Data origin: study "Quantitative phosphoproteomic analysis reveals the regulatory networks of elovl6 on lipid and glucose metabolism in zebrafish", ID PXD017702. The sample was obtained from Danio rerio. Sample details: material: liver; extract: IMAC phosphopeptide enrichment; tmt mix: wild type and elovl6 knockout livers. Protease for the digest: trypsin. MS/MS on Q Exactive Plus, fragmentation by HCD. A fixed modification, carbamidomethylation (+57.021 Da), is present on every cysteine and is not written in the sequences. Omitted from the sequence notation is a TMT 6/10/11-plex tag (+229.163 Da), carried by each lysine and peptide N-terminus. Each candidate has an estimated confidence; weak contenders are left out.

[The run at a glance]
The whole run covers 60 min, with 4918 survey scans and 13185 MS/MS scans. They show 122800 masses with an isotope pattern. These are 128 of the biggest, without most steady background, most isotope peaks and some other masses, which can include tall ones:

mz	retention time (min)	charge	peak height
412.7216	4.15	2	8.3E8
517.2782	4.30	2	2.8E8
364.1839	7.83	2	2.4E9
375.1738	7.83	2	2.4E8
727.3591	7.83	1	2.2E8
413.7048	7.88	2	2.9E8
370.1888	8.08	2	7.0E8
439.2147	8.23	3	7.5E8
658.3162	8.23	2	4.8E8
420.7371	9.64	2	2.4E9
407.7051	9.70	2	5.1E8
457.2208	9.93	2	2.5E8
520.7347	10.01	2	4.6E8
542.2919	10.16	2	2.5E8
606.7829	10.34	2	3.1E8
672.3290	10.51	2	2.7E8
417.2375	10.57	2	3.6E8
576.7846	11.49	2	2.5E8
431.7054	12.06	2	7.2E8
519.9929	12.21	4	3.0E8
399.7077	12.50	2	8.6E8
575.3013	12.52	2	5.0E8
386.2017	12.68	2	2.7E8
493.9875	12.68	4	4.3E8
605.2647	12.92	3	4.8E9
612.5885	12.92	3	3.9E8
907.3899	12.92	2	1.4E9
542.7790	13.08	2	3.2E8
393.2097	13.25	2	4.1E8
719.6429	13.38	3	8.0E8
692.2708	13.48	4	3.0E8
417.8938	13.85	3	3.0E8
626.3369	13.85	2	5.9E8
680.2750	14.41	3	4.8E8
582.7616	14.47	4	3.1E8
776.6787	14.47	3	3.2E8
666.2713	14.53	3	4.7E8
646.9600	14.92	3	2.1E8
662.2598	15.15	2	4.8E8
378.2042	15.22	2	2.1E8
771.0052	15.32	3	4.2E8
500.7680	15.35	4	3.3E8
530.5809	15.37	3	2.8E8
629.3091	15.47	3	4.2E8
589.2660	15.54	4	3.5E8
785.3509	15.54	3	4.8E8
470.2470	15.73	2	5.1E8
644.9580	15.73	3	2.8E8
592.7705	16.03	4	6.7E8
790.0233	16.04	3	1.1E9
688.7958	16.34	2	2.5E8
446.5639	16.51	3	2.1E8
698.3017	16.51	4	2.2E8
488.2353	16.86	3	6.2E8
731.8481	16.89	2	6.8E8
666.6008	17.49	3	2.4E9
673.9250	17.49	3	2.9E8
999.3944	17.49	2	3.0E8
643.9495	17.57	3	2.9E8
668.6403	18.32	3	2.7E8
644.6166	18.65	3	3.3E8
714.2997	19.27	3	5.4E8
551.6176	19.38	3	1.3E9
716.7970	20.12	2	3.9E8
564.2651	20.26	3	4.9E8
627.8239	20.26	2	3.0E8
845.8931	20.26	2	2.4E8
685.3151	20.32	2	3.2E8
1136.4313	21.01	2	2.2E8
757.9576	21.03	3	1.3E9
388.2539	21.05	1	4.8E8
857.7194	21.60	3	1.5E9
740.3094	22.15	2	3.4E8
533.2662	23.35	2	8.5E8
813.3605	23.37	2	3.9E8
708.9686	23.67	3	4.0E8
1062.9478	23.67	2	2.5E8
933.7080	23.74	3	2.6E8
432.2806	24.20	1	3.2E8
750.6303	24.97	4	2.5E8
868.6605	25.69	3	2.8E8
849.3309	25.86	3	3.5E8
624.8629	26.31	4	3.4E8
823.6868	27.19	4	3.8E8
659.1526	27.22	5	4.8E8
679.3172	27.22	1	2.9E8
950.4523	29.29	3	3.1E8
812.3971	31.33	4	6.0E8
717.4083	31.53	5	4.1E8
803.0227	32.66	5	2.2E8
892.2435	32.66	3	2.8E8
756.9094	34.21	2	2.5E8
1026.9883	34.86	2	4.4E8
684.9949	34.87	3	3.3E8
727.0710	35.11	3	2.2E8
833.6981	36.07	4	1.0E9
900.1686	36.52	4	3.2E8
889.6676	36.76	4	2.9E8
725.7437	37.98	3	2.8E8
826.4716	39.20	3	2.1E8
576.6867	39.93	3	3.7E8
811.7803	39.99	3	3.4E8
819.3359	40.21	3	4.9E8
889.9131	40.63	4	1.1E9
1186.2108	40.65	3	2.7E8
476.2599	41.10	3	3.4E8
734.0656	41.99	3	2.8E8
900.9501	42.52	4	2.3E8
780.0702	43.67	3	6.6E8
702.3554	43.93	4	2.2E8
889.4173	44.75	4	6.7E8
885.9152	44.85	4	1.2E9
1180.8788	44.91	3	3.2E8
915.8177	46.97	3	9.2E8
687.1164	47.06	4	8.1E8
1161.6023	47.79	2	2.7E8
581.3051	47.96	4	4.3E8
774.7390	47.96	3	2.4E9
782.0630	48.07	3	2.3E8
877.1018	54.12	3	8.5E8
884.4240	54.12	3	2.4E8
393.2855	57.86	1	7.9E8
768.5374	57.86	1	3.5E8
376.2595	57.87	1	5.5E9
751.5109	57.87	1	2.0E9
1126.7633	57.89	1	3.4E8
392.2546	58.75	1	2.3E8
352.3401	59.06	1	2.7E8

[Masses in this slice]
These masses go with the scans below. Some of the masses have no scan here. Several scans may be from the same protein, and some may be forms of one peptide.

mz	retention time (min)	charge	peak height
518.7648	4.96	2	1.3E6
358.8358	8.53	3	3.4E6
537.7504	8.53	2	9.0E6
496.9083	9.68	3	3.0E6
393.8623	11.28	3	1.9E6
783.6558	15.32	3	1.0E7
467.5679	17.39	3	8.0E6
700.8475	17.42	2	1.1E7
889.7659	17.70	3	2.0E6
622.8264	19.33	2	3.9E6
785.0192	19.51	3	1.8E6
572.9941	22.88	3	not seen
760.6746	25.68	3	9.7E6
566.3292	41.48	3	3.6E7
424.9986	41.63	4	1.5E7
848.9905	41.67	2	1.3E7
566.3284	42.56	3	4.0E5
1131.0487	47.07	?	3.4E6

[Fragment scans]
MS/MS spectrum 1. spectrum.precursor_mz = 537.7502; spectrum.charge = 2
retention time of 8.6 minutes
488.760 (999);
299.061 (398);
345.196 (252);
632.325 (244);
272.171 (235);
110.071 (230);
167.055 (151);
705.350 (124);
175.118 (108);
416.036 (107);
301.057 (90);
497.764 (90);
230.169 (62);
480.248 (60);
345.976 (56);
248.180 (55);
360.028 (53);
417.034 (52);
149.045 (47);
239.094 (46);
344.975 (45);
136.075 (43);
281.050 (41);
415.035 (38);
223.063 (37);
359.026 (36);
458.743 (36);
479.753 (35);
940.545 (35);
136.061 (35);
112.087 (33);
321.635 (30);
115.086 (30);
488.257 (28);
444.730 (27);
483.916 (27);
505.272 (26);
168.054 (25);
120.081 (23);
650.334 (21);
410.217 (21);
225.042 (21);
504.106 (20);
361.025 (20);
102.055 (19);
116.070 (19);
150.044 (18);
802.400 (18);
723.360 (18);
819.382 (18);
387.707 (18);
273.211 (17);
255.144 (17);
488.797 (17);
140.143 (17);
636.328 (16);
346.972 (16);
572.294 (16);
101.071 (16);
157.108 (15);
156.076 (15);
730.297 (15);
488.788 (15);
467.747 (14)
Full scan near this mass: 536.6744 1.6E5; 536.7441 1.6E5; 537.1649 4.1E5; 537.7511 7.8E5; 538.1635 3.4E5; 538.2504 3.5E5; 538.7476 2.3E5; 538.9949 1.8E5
Plausible peptides:
  DPGHS(+79.97)PR | 95%
Ions assigned: prec-H3PO4 2+ (488.760), b1 (345.196), y6-H3PO4 (632.325), y2 (272.171), H immonium (110.071), b5-H3PO4 (705.350), y1 (175.118), tag ion (230.169), R-NH3 immonium (112.087), b6-H3PO4 (802.400), y2-NH3 (255.144), b4 (636.328), y1-H2O (157.108), y6 (730.297)

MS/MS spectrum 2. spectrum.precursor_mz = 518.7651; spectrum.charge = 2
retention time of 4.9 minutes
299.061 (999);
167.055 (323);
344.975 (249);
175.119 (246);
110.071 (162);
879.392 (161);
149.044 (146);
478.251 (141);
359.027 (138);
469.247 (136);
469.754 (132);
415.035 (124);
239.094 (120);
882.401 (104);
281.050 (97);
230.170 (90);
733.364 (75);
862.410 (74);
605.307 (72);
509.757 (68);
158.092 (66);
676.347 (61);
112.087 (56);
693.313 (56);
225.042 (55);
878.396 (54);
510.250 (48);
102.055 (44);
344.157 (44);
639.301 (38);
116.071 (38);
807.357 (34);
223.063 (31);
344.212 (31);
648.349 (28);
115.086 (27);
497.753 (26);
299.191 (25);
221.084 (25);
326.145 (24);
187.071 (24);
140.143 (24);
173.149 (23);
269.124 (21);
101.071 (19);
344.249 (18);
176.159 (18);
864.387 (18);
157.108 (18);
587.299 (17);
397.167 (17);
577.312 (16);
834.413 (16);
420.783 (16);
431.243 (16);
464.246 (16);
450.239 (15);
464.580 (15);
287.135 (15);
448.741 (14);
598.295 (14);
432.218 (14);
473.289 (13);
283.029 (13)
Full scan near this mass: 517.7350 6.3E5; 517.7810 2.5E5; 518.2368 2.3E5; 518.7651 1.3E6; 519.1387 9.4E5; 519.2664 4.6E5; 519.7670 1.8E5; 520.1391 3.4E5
Plausible peptides:
  NSSSAGER | 99%
Ions assigned: y1 (175.119), tag ion (230.170), b6 (733.364), b7 (862.410), b4 (605.307), prec-H2O 2+ (509.757), y1-NH3 (158.092), b5 (676.347), R-NH3 immonium (112.087), y7 (693.313), prec-NH3 2+ (510.250), E immonium (102.055), y3-NH3 (344.157), b1 (344.212), a5 (648.349), y1-H2O (157.108), b4-H2O (587.299), a4 (577.312), a7 (834.413), b2 (431.243), y2-NH3 (287.135), y4 (432.218)

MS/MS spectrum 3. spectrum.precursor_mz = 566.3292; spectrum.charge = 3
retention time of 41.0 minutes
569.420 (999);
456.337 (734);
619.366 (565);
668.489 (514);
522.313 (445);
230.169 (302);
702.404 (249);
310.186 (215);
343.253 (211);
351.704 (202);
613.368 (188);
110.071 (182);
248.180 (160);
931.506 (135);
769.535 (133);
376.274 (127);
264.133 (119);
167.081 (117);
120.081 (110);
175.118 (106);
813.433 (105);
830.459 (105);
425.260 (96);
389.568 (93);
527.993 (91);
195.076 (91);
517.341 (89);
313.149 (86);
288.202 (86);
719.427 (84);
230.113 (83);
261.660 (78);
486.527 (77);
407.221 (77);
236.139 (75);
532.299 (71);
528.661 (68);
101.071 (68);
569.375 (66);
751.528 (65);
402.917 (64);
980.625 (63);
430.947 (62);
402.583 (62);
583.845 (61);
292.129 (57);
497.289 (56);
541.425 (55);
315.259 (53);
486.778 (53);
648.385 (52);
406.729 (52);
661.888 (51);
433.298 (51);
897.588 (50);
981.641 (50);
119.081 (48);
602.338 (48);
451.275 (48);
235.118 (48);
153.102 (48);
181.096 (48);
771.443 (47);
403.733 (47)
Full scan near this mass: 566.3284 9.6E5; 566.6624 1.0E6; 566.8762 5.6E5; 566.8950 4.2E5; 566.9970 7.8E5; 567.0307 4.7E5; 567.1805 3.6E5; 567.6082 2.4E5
Plausible peptides:
  ILIVTQT(+79.97)PPHLR | 99%
Ions assigned: b3 (569.420), b2 (456.337), y5 (619.366), b4 (668.489), y4 (522.313), tag ion (230.169), y6-H3PO4 (702.404), y5 2+ (310.186), b1 (343.253), y6-H3PO4 2+ (351.704), H immonium (110.071), y8-H3PO4 (931.506), b5 (769.535), y1 (175.118), y7-H3PO4 (830.459), y3 (425.260), y2 (288.202), TQ internal (230.113), y4 2+ (261.660), Q immonium (101.071), b5-H2O (751.528), b7-H3PO4 (980.625), a3 (541.425), a1 (315.259), b6 (897.588), y5-NH3 (602.338), PH internal (235.118)

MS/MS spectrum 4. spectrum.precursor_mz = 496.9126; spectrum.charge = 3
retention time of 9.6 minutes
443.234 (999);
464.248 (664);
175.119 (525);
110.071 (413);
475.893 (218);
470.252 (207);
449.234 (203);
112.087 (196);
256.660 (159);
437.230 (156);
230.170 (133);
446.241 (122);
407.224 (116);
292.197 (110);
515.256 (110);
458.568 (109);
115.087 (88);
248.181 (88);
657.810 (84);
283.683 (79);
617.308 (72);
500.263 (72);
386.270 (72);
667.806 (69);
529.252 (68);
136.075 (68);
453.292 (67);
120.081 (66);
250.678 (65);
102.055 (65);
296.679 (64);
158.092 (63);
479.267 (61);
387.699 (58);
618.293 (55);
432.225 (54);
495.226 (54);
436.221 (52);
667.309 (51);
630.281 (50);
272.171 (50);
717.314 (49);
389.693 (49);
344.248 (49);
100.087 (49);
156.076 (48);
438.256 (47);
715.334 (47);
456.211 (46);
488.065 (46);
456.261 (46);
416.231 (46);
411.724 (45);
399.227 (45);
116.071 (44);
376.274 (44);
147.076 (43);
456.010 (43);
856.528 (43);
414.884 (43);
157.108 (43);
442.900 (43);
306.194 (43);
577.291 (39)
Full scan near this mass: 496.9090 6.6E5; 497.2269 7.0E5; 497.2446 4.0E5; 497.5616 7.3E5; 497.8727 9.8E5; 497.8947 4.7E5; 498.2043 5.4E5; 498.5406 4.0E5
Plausible peptides:
  SDADRPEQADR | 90%
Ions assigned: y1 (175.119), R-NH3 immonium (112.087), tag ion (230.170), b10 2+ (657.810), y9 2+ (529.252), E immonium (102.055), y1-NH3 (158.092), b5 2+ (387.699), b4 (618.293), b2 (432.225), b6 2+ (436.221), y6 (715.334), y1-H2O (157.108)

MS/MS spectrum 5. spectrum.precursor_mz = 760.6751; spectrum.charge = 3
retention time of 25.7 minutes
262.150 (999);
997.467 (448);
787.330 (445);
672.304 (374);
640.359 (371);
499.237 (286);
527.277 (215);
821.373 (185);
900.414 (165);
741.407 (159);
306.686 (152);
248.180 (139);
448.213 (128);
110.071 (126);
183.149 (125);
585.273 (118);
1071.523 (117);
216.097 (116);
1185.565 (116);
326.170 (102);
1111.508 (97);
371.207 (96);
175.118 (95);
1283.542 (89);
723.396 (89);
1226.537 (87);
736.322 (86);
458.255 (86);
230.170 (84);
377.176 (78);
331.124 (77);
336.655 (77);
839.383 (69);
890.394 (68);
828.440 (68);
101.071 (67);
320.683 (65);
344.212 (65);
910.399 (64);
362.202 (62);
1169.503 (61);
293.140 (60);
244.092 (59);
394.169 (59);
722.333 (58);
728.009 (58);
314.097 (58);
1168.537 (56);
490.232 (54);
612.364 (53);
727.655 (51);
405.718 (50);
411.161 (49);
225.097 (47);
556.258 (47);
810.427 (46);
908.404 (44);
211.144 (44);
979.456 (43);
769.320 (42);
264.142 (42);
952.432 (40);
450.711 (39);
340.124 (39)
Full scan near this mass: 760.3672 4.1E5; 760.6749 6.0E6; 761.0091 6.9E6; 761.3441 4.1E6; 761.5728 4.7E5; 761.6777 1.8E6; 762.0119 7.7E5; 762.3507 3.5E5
Plausible peptides:
  NNS(+79.97)LTSQDNPLDSHADSR | 99%
Ions assigned: y2 (262.150), y9 (997.467), y7 (787.330), y6 (672.304), b4-H3PO4 (640.359), y9 2+ (499.237), b3-H3PO4 (527.277), b5-H2O (821.373), y8 (900.414), b5-H3PO4 (741.407), y4 (448.213), H immonium (110.071), PL-CO internal (183.149), y5 (585.273), b8-H3PO4 (1071.523), y4-NH3 2+ (216.097), b9-H3PO4 (1185.565), PLD internal (326.170), y10 (1111.508), y1 (175.118), b9 (1283.542), y11 (1226.537), b2 (458.255), tag ion (230.170), y3 (377.176), SQD internal (331.124), y6 2+ (336.655), b5 (839.383), b6-H3PO4 (828.440), Q immonium (101.071), b1 (344.212), b8 (1169.503), y5 2+ (293.140), QD internal (244.092), y7 2+ (394.169), prec-H3PO4 3+ (728.009), y9-H2O 2+ (490.232), DSHA internal (411.161), SH internal (225.097), y10 2+ (556.258), b6-H2O (908.404), PL internal (211.144), y9-H2O (979.456), y7-H2O (769.320), y8 2+ (450.711), DSH internal (340.124)

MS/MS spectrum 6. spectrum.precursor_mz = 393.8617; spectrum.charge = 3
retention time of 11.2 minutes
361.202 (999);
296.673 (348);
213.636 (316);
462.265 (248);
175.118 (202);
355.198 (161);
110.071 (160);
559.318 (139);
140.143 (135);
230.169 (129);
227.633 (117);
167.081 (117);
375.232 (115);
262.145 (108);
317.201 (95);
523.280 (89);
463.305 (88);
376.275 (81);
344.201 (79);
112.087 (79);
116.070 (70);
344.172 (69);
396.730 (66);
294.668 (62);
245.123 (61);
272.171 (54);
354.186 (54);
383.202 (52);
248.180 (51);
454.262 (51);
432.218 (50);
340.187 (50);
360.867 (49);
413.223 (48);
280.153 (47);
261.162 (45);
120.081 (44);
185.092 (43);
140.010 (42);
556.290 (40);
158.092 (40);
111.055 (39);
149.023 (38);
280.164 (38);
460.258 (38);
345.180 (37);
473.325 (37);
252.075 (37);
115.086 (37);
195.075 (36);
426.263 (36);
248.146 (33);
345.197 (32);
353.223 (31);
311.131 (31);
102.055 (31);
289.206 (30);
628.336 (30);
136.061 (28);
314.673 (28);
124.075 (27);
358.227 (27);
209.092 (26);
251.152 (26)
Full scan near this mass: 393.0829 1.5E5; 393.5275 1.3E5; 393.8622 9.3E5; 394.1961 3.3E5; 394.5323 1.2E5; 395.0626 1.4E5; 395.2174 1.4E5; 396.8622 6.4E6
Plausible peptides:
  SHS(+79.97)PSISR | 50%
  SHS(+79.97)PSLSR | 50%
Ions assigned under the best match: prec-H3PO4 3+ (361.202), y4 (462.265), y1 (175.118), H immonium (110.071), y5 (559.318), tag ion (230.169), b2 2+ (227.633), PS-H2O internal (167.081), y3 (375.232), b3-H3PO4 2+ (262.145), b1 (317.201), b3-H3PO4 (523.280), R-NH3 immonium (112.087), y2-NH3 (245.123), b5-H3PO4 2+ (354.186), y7-H3PO4 2+ (383.202), b2 (454.262), PS internal (185.092), y1-NH3 (158.092), y5 2+ (280.164), a2 (426.263), b3 2+ (311.131), a1 (289.206), y6-H3PO4 (628.336), y6-H3PO4 2+ (314.673)

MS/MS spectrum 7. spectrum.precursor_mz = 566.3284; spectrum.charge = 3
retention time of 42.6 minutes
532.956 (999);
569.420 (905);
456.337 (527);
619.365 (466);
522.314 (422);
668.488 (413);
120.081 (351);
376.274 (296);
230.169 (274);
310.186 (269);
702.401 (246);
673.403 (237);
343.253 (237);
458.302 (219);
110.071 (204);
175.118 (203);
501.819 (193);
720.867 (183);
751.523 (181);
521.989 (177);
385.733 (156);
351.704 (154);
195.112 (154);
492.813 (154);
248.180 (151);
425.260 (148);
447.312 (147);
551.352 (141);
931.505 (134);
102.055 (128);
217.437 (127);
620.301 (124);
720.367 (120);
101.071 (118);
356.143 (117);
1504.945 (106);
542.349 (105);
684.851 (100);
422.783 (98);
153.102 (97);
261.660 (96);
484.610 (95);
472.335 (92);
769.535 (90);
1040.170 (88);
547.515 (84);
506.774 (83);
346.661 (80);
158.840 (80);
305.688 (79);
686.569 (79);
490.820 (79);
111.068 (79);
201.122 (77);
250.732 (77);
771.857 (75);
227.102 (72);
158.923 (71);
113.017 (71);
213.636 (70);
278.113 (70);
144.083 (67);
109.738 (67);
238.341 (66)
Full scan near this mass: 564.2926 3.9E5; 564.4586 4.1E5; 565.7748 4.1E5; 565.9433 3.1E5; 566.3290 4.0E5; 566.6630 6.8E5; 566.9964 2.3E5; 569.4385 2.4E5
Same precursor as scan 3, but 2 min later. Shared peaks include scan 3's b4, b5, y1, y3, y4, y4 2+, y5 and y5 2+.
Plausible peptides:
  ILIVTQT(+79.97)PPHLR | 99%
Ions assigned: b3 (569.420), b2 (456.337), y5 (619.365), y4 (522.314), b4 (668.488), tag ion (230.169), y5 2+ (310.186), y6-H3PO4 (702.401), b1 (343.253), H immonium (110.071), y1 (175.118), b5-H2O (751.523), y6-H3PO4 2+ (351.704), PP internal (195.112), y3 (425.260), y8-H3PO4 (931.505), Q immonium (101.071), y4 2+ (261.660), b5 (769.535), VT internal (201.122)

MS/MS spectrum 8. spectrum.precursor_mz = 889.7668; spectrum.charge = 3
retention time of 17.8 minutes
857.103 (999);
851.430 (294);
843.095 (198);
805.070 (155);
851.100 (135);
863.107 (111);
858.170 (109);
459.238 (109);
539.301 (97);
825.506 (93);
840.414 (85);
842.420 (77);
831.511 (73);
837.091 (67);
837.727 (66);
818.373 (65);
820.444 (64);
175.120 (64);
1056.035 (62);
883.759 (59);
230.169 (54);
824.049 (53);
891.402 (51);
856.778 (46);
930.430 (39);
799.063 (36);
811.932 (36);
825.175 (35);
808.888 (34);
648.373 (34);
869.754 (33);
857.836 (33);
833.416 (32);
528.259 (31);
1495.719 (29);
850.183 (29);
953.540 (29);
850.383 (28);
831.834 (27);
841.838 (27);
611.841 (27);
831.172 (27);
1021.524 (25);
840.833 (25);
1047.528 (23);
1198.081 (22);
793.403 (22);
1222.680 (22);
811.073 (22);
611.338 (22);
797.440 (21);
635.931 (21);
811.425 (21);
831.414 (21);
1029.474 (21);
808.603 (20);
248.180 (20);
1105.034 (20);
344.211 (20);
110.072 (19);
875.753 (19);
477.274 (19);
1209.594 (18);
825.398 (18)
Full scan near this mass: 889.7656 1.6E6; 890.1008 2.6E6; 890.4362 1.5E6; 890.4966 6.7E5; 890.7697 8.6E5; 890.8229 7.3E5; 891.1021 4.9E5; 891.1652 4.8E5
Plausible peptides:
  NDS(+79.97)LSSDQSESVRPPPPRPHR | 70%
  NDSLSSDQS(+79.97)ESVRPPPPRPHR | 10%
  NDSLS(+79.97)SDQSESVRPPPPRPHR | 5%
  NDSLSS(+79.97)DQSESVRPPPPRPHR | 5%
Ions assigned under the best match: prec-H3PO4 3+ (857.103), b2 (459.238), y14 2+ (820.444), y1 (175.120), y19-H3PO4 2+ (1056.035), prec-H2O 3+ (883.759), tag ion (230.169), b7-H3PO4 (930.430), y14-NH3 2+ (811.932), b13-H3PO4 2+ (808.888), y11 2+ (648.373), b3-H3PO4 (528.259), y8 (953.540), y18 2+ (1021.524), b20-H3PO4 2+ (1198.081), y14-H2O 2+ (811.425), y19 2+ (1105.034), b1 (344.211), H immonium (110.072), y8 2+ (477.274)

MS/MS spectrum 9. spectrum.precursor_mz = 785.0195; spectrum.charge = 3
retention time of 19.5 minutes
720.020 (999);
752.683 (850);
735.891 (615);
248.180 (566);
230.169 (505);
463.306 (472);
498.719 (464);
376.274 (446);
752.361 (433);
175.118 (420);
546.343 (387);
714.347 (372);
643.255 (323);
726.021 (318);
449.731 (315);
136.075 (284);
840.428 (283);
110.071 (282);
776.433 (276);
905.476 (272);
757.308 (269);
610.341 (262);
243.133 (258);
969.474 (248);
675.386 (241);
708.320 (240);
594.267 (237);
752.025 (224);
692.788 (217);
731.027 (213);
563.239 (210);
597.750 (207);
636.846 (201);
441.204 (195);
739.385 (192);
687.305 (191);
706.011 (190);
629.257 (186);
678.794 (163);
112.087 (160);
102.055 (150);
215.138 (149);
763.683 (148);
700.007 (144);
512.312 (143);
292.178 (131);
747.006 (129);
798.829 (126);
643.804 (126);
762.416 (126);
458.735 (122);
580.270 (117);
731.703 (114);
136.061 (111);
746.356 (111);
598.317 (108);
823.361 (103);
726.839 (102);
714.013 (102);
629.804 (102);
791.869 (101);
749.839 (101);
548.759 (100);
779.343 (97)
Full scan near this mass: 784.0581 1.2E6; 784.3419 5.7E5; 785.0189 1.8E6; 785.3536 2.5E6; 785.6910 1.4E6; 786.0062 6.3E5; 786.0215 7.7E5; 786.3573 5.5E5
Plausible peptides:
  RGS(+79.97)AAEDECVETEM(+15.99)SK | 99%
Ions assigned: tag ion (230.169), y2 (463.306), b7 2+ (498.719), y1 (376.274), b5 (752.361), y3-CH4SO (546.343), b9 2+ (643.255), b7-H3PO4 2+ (449.731), y5 (840.428), y5-CH4SO (776.433), y6-CH4SO (905.476), b11 2+ (757.308), y3 (610.341), y6 (969.474), y4-CH4SO (675.386), b11-H3PO4 2+ (708.320), b9-H3PO4 2+ (594.267), b10 2+ (692.788), b8 2+ (563.239), b6 2+ (441.204), y4 (739.385), R-NH3 immonium (112.087), E immonium (102.055), prec-CH4SO 3+ (763.683), b3-H3PO4 (512.312), b4-H3PO4 2+ (292.178), b12-H2O 2+ (798.829), b10-H3PO4 2+ (643.804), b13-H3PO4 2+ (823.361), prec-NH3 3+ (779.343)

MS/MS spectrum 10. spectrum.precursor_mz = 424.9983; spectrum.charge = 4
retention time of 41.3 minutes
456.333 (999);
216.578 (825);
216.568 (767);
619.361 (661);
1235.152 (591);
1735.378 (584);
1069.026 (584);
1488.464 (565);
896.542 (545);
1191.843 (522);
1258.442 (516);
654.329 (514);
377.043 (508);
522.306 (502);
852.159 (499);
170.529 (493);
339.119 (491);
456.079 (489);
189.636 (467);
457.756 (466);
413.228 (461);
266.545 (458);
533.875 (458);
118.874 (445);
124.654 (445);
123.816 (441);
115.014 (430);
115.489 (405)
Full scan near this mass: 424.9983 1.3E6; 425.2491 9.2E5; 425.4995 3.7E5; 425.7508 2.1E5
The same neutral mass as scan 7, at another charge. Shared peaks include scan 7's b2, y4 and y5.
Plausible peptides:
  ILIVTQT(+79.97)PPHLR | 65%
  ILIVT(+79.97)QTPPHLR | 25%
Ions assigned under the best match: b2 (456.333), y5 (619.361), y4 (522.306)

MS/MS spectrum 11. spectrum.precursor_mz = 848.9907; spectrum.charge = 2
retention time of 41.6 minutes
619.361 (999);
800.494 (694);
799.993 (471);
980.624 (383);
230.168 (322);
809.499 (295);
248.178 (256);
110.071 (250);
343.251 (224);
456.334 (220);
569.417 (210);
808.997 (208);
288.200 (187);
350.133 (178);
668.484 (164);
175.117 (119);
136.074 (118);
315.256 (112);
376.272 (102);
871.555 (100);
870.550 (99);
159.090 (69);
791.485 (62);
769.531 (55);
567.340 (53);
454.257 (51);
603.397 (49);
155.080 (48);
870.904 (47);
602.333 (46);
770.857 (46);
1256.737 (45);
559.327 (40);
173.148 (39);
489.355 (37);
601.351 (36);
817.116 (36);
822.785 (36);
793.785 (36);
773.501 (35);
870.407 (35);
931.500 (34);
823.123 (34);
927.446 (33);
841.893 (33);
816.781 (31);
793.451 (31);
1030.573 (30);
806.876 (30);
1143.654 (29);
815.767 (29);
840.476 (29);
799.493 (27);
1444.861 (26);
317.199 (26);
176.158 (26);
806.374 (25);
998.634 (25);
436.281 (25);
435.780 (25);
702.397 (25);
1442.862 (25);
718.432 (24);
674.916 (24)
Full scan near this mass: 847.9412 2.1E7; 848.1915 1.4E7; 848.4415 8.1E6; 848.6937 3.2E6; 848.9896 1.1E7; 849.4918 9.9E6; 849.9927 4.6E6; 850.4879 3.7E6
The same neutral mass as scan 3, in a different charge state. Shared peaks include that scan's b1, b2, b3, b4, b5, y1, y2 and y5.
Plausible peptides:
  ILIVTQT(+79.97)PPHLR | 99%
Ions assigned: y5 (619.361), prec-H3PO4 2+ iso1 (800.494), prec-H3PO4 2+ (799.993), b7-H3PO4 (980.624), tag ion (230.168), H immonium (110.071), b1 (343.251), b2 (456.334), b3 (569.417), y2 (288.200), b4 (668.484), y1 (175.117), a1 (315.256), b5 (769.531), y5-NH3 (602.333), y11-H3PO4 (1256.737), y8-H3PO4 (931.500), y9-H3PO4 (1030.573), y10-H3PO4 (1143.654), prec-NH3 2+ (840.476), y6-H3PO4 (702.397)

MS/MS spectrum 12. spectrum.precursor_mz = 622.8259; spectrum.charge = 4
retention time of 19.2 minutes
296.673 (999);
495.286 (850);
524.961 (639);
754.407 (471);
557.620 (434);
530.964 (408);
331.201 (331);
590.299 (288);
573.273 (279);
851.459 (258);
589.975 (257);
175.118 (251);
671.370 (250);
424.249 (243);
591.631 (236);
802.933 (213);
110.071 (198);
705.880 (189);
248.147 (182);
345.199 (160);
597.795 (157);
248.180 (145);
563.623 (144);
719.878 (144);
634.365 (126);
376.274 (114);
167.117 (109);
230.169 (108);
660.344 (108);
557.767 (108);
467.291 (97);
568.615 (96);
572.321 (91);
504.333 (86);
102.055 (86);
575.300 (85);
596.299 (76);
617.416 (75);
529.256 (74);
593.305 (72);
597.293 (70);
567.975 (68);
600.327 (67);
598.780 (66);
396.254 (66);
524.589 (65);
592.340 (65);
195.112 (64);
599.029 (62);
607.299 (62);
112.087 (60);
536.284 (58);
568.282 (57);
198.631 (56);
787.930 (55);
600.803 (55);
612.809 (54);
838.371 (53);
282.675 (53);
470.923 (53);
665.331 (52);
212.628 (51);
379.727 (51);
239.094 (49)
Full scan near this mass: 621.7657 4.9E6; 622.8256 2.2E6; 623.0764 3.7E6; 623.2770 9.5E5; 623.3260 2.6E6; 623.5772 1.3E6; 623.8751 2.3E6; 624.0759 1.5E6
Plausible peptides:
  GHAPPPPPS(+79.97)PTPQAGRPPPPAR | 95%
Ions assigned: b4 2+ (296.673), b3 (495.286), y15-H3PO4 2+ (754.407), y17-H3PO4 2+ (851.459), y1 (175.118), y13 2+ (671.370), b2 (424.249), y16-H3PO4 2+ (802.933), H immonium (110.071), y14-H3PO4 2+ (705.880), b3 2+ (248.147), b5 2+ (345.199), y6 (634.365), PP-CO internal (167.117), tag ion (230.169), a3 (467.291), y16 3+ iso1 (568.615), y11 2+ (572.321), a2 (396.254), b4 (592.340), PP internal (195.112), R-NH3 immonium (112.087), y16 3+ (568.282), y19 3+ (665.331), b2 2+ (212.628)

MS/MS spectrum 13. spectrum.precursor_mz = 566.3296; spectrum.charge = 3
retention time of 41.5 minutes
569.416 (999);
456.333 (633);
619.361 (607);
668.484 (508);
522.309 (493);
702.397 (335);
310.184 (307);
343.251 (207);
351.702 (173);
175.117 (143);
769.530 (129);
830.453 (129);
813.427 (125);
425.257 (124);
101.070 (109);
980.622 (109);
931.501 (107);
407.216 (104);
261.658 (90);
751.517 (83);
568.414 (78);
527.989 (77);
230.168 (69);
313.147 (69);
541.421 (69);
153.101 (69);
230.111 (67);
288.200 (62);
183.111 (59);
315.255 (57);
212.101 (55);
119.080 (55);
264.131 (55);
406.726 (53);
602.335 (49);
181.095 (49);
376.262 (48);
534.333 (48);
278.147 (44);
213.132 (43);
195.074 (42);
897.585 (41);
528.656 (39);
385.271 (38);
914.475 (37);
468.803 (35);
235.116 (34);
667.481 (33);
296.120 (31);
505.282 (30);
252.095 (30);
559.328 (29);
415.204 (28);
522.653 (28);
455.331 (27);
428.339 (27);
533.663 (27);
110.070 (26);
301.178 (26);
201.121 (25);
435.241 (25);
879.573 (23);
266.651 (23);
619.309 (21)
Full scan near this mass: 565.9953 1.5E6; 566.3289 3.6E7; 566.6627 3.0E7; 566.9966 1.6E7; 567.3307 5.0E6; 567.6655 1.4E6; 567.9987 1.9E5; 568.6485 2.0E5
Same neutral mass as scan 11, at another charge and at about the same time. The peaks in common include that scan's b1, b2, b3, b4, b5, y1, y2 and y5.
Plausible peptides:
  ILIVTQT(+79.97)PPHLR | 99%
Ions assigned: b3 (569.416), b2 (456.333), y5 (619.361), b4 (668.484), y4 (522.309), y6-H3PO4 (702.397), y5 2+ (310.184), b1 (343.251), y6-H3PO4 2+ (351.702), y1 (175.117), b5 (769.530), y7-H3PO4 (830.453), y3 (425.257), Q immonium (101.070), b7-H3PO4 (980.622), y8-H3PO4 (931.501), y4 2+ (261.658), b5-H2O (751.517), tag ion (230.168), a3 (541.421), TQ internal (230.111), y2 (288.200), VT-H2O internal (183.111), a1 (315.255), TQ-H2O internal (212.101), y5-NH3 (602.335), y3 2+ (213.132), b6 (897.585), PH internal (235.116), y4-NH3 (505.282), a2 (428.339), prec-H3PO4 3+ (533.663), H immonium (110.070), VT internal (201.121), b6-H2O (879.573)

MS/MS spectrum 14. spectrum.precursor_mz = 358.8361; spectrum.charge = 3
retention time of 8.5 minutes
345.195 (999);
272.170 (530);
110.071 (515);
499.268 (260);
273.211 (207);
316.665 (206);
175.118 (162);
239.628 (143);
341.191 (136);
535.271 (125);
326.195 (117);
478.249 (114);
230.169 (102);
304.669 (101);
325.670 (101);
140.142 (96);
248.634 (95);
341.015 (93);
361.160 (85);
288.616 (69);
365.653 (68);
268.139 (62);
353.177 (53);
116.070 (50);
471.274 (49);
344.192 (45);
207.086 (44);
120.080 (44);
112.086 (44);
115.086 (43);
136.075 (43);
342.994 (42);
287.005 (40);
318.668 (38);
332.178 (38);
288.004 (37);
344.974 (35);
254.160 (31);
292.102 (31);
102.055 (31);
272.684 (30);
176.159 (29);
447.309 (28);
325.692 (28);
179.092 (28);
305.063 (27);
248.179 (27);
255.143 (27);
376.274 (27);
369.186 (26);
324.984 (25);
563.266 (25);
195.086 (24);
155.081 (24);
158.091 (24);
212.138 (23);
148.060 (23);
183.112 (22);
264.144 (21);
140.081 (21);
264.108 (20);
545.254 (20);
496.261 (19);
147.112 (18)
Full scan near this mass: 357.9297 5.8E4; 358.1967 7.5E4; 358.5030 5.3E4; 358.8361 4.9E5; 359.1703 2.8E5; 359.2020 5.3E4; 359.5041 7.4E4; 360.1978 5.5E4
The same neutral mass as scan 1, at another charge and at about the same time. Shared peaks include scan 1's b1, y1 and y2.
Plausible peptides:
  DPGHS(+79.97)PR | 99%
Ions assigned: b1 (345.195), y2 (272.170), H immonium (110.071), b3 (499.268), y6-H3PO4 2+ (316.665), y1 (175.118), y4-H3PO4 2+ (239.628), y3-H3PO4 (341.191), y5-H3PO4 (535.271), y4-H3PO4 (478.249), tag ion (230.169), y4 2+ (288.616), y6 2+ (365.653), y5-H3PO4 2+ (268.139), b5-H3PO4 2+ (353.177), a3 (471.274), R-NH3 immonium (112.086), b4 2+ (318.668), y2-H2O (254.160), HS(+79.97) internal (305.063), y2-NH3 (255.143), GH internal (195.086), PG internal (155.081), y1-NH3 (158.091)

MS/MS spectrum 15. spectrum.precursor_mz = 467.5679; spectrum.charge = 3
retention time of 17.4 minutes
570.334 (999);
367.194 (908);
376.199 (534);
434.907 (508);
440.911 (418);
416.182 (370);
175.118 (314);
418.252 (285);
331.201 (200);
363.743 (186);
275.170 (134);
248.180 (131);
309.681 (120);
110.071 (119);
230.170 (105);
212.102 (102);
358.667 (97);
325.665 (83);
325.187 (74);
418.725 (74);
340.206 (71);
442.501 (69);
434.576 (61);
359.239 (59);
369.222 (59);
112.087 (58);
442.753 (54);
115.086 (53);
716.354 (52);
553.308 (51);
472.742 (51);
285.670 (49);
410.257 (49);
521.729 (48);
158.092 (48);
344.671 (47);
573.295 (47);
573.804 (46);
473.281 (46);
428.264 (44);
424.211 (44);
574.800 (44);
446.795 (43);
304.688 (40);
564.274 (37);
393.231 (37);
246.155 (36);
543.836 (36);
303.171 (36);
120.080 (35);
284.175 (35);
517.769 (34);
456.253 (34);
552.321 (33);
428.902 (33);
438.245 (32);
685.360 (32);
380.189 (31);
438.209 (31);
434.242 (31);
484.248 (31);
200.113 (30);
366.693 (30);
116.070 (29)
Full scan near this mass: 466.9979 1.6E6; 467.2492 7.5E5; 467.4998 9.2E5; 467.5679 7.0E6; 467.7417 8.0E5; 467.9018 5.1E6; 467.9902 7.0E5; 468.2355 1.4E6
Plausible peptides:
  YRS(+79.97)DPNLAR | 99%
Ions assigned: y5 (570.334), b4-H3PO4 2+ (367.194), prec-H3PO4 3+ (434.907), b4 2+ (416.182), y1 (175.118), b2 2+ (275.170), b3-H3PO4 2+ (309.681), tag ion (230.170), PN internal (212.102), b3 2+ (358.667), PNL internal (325.187), y3 (359.239), R-NH3 immonium (112.087), y5-NH3 (553.308), b6-H3PO4 2+ (472.742), y5 2+ (285.670), b6 2+ (521.729), y1-NH3 (158.092), y4 (473.281), b1 (393.231), y2 (246.155), y4-NH3 (456.253), y6 (685.360)

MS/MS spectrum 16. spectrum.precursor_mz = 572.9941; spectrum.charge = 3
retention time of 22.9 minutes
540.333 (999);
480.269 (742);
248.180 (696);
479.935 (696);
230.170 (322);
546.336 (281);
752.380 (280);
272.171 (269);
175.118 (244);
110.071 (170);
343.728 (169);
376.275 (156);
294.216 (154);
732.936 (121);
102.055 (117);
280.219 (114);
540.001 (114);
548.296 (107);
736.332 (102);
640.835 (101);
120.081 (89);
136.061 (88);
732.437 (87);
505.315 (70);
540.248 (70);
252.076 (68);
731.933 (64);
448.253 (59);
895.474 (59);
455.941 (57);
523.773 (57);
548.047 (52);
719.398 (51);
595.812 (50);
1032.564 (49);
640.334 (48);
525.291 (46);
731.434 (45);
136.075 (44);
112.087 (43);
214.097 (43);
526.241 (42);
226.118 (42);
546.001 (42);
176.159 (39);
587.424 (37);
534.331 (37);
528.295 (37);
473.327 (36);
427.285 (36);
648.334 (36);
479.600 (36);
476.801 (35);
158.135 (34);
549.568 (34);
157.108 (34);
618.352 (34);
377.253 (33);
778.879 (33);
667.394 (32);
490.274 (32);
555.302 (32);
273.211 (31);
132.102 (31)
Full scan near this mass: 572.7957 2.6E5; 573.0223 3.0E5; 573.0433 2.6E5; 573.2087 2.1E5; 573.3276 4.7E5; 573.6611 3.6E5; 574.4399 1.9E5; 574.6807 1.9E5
Plausible peptides:
  KPS(+79.97)GAAYQK | 99%
Ions assigned: prec-H3PO4 3+ (540.333), tag ion (230.170), y1 (376.275), b1 2+ (294.216), b6-H2O (1032.564), Y immonium (136.075), b1 (587.424), b6-H3PO4 2+ (476.801), b3-H3PO4 2+ (377.253), y3 (667.394), b5 2+ (490.274)

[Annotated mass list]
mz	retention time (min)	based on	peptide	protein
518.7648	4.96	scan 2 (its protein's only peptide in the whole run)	NSSSAGER	Uncharacterized protein isoform X1 (A0AC58IGK9) (rests on one peptide)
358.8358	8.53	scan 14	DPGHS(+79.97)PR	rims2b
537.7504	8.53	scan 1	DPGHS(+79.97)PR	rims2b
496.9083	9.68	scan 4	SDADRPEQADR	larp1b
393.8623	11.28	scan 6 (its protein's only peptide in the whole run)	SHS(+79.97)PSISR (I or L uncertain)	si:ch211-140b10.6 (rests on one peptide)
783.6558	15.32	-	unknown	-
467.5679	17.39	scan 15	YRS(+79.97)DPNLAR	rims2b
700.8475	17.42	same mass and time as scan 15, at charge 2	YRS(+79.97)DPNLAR	rims2b
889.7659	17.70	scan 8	NDS(+79.97)LSSDQSESVRPPPPRPHR (site uncertain)	rims2b
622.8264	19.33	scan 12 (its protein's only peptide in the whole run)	GHAPPPPPS(+79.97)PTPQAGRPPPPAR	wipf2b (rests on one peptide)
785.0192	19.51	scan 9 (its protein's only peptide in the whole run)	RGS(+79.97)AAEDECVETEM(+15.99)SK	si:dkey-100n23.3 (rests on one peptide)
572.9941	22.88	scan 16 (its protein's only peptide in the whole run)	KPS(+79.97)GAAYQK	sdc2 (rests on one peptide)
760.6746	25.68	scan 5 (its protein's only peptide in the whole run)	NNS(+79.97)LTSQDNPLDSHADSR	nav2a (rests on one peptide)
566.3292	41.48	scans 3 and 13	ILIVTQT(+79.97)PPHLR	larp1b
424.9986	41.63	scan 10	ILIVTQT(+79.97)PPHLR (site uncertain)	larp1b
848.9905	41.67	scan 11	ILIVTQT(+79.97)PPHLR	larp1b
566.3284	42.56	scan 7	ILIVTQT(+79.97)PPHLR	larp1b
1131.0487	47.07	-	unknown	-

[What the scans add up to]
- Scans 1, 8, 14 and 15: 3 peptides of Regulating synaptic membrane exocytosis protein 2 isoform X1 (rims2b, A0AC58I091). These scans cover residues 267-273, 319-327 and 455-475 of its 1847 residues.
- Scans 3, 4, 7, 10, 11 and 13: 2 peptides of La ribonucleoprotein 1B (larp1b, F1Q931). These scans cover residues 24-34 and 578-589 of its 1076 residues.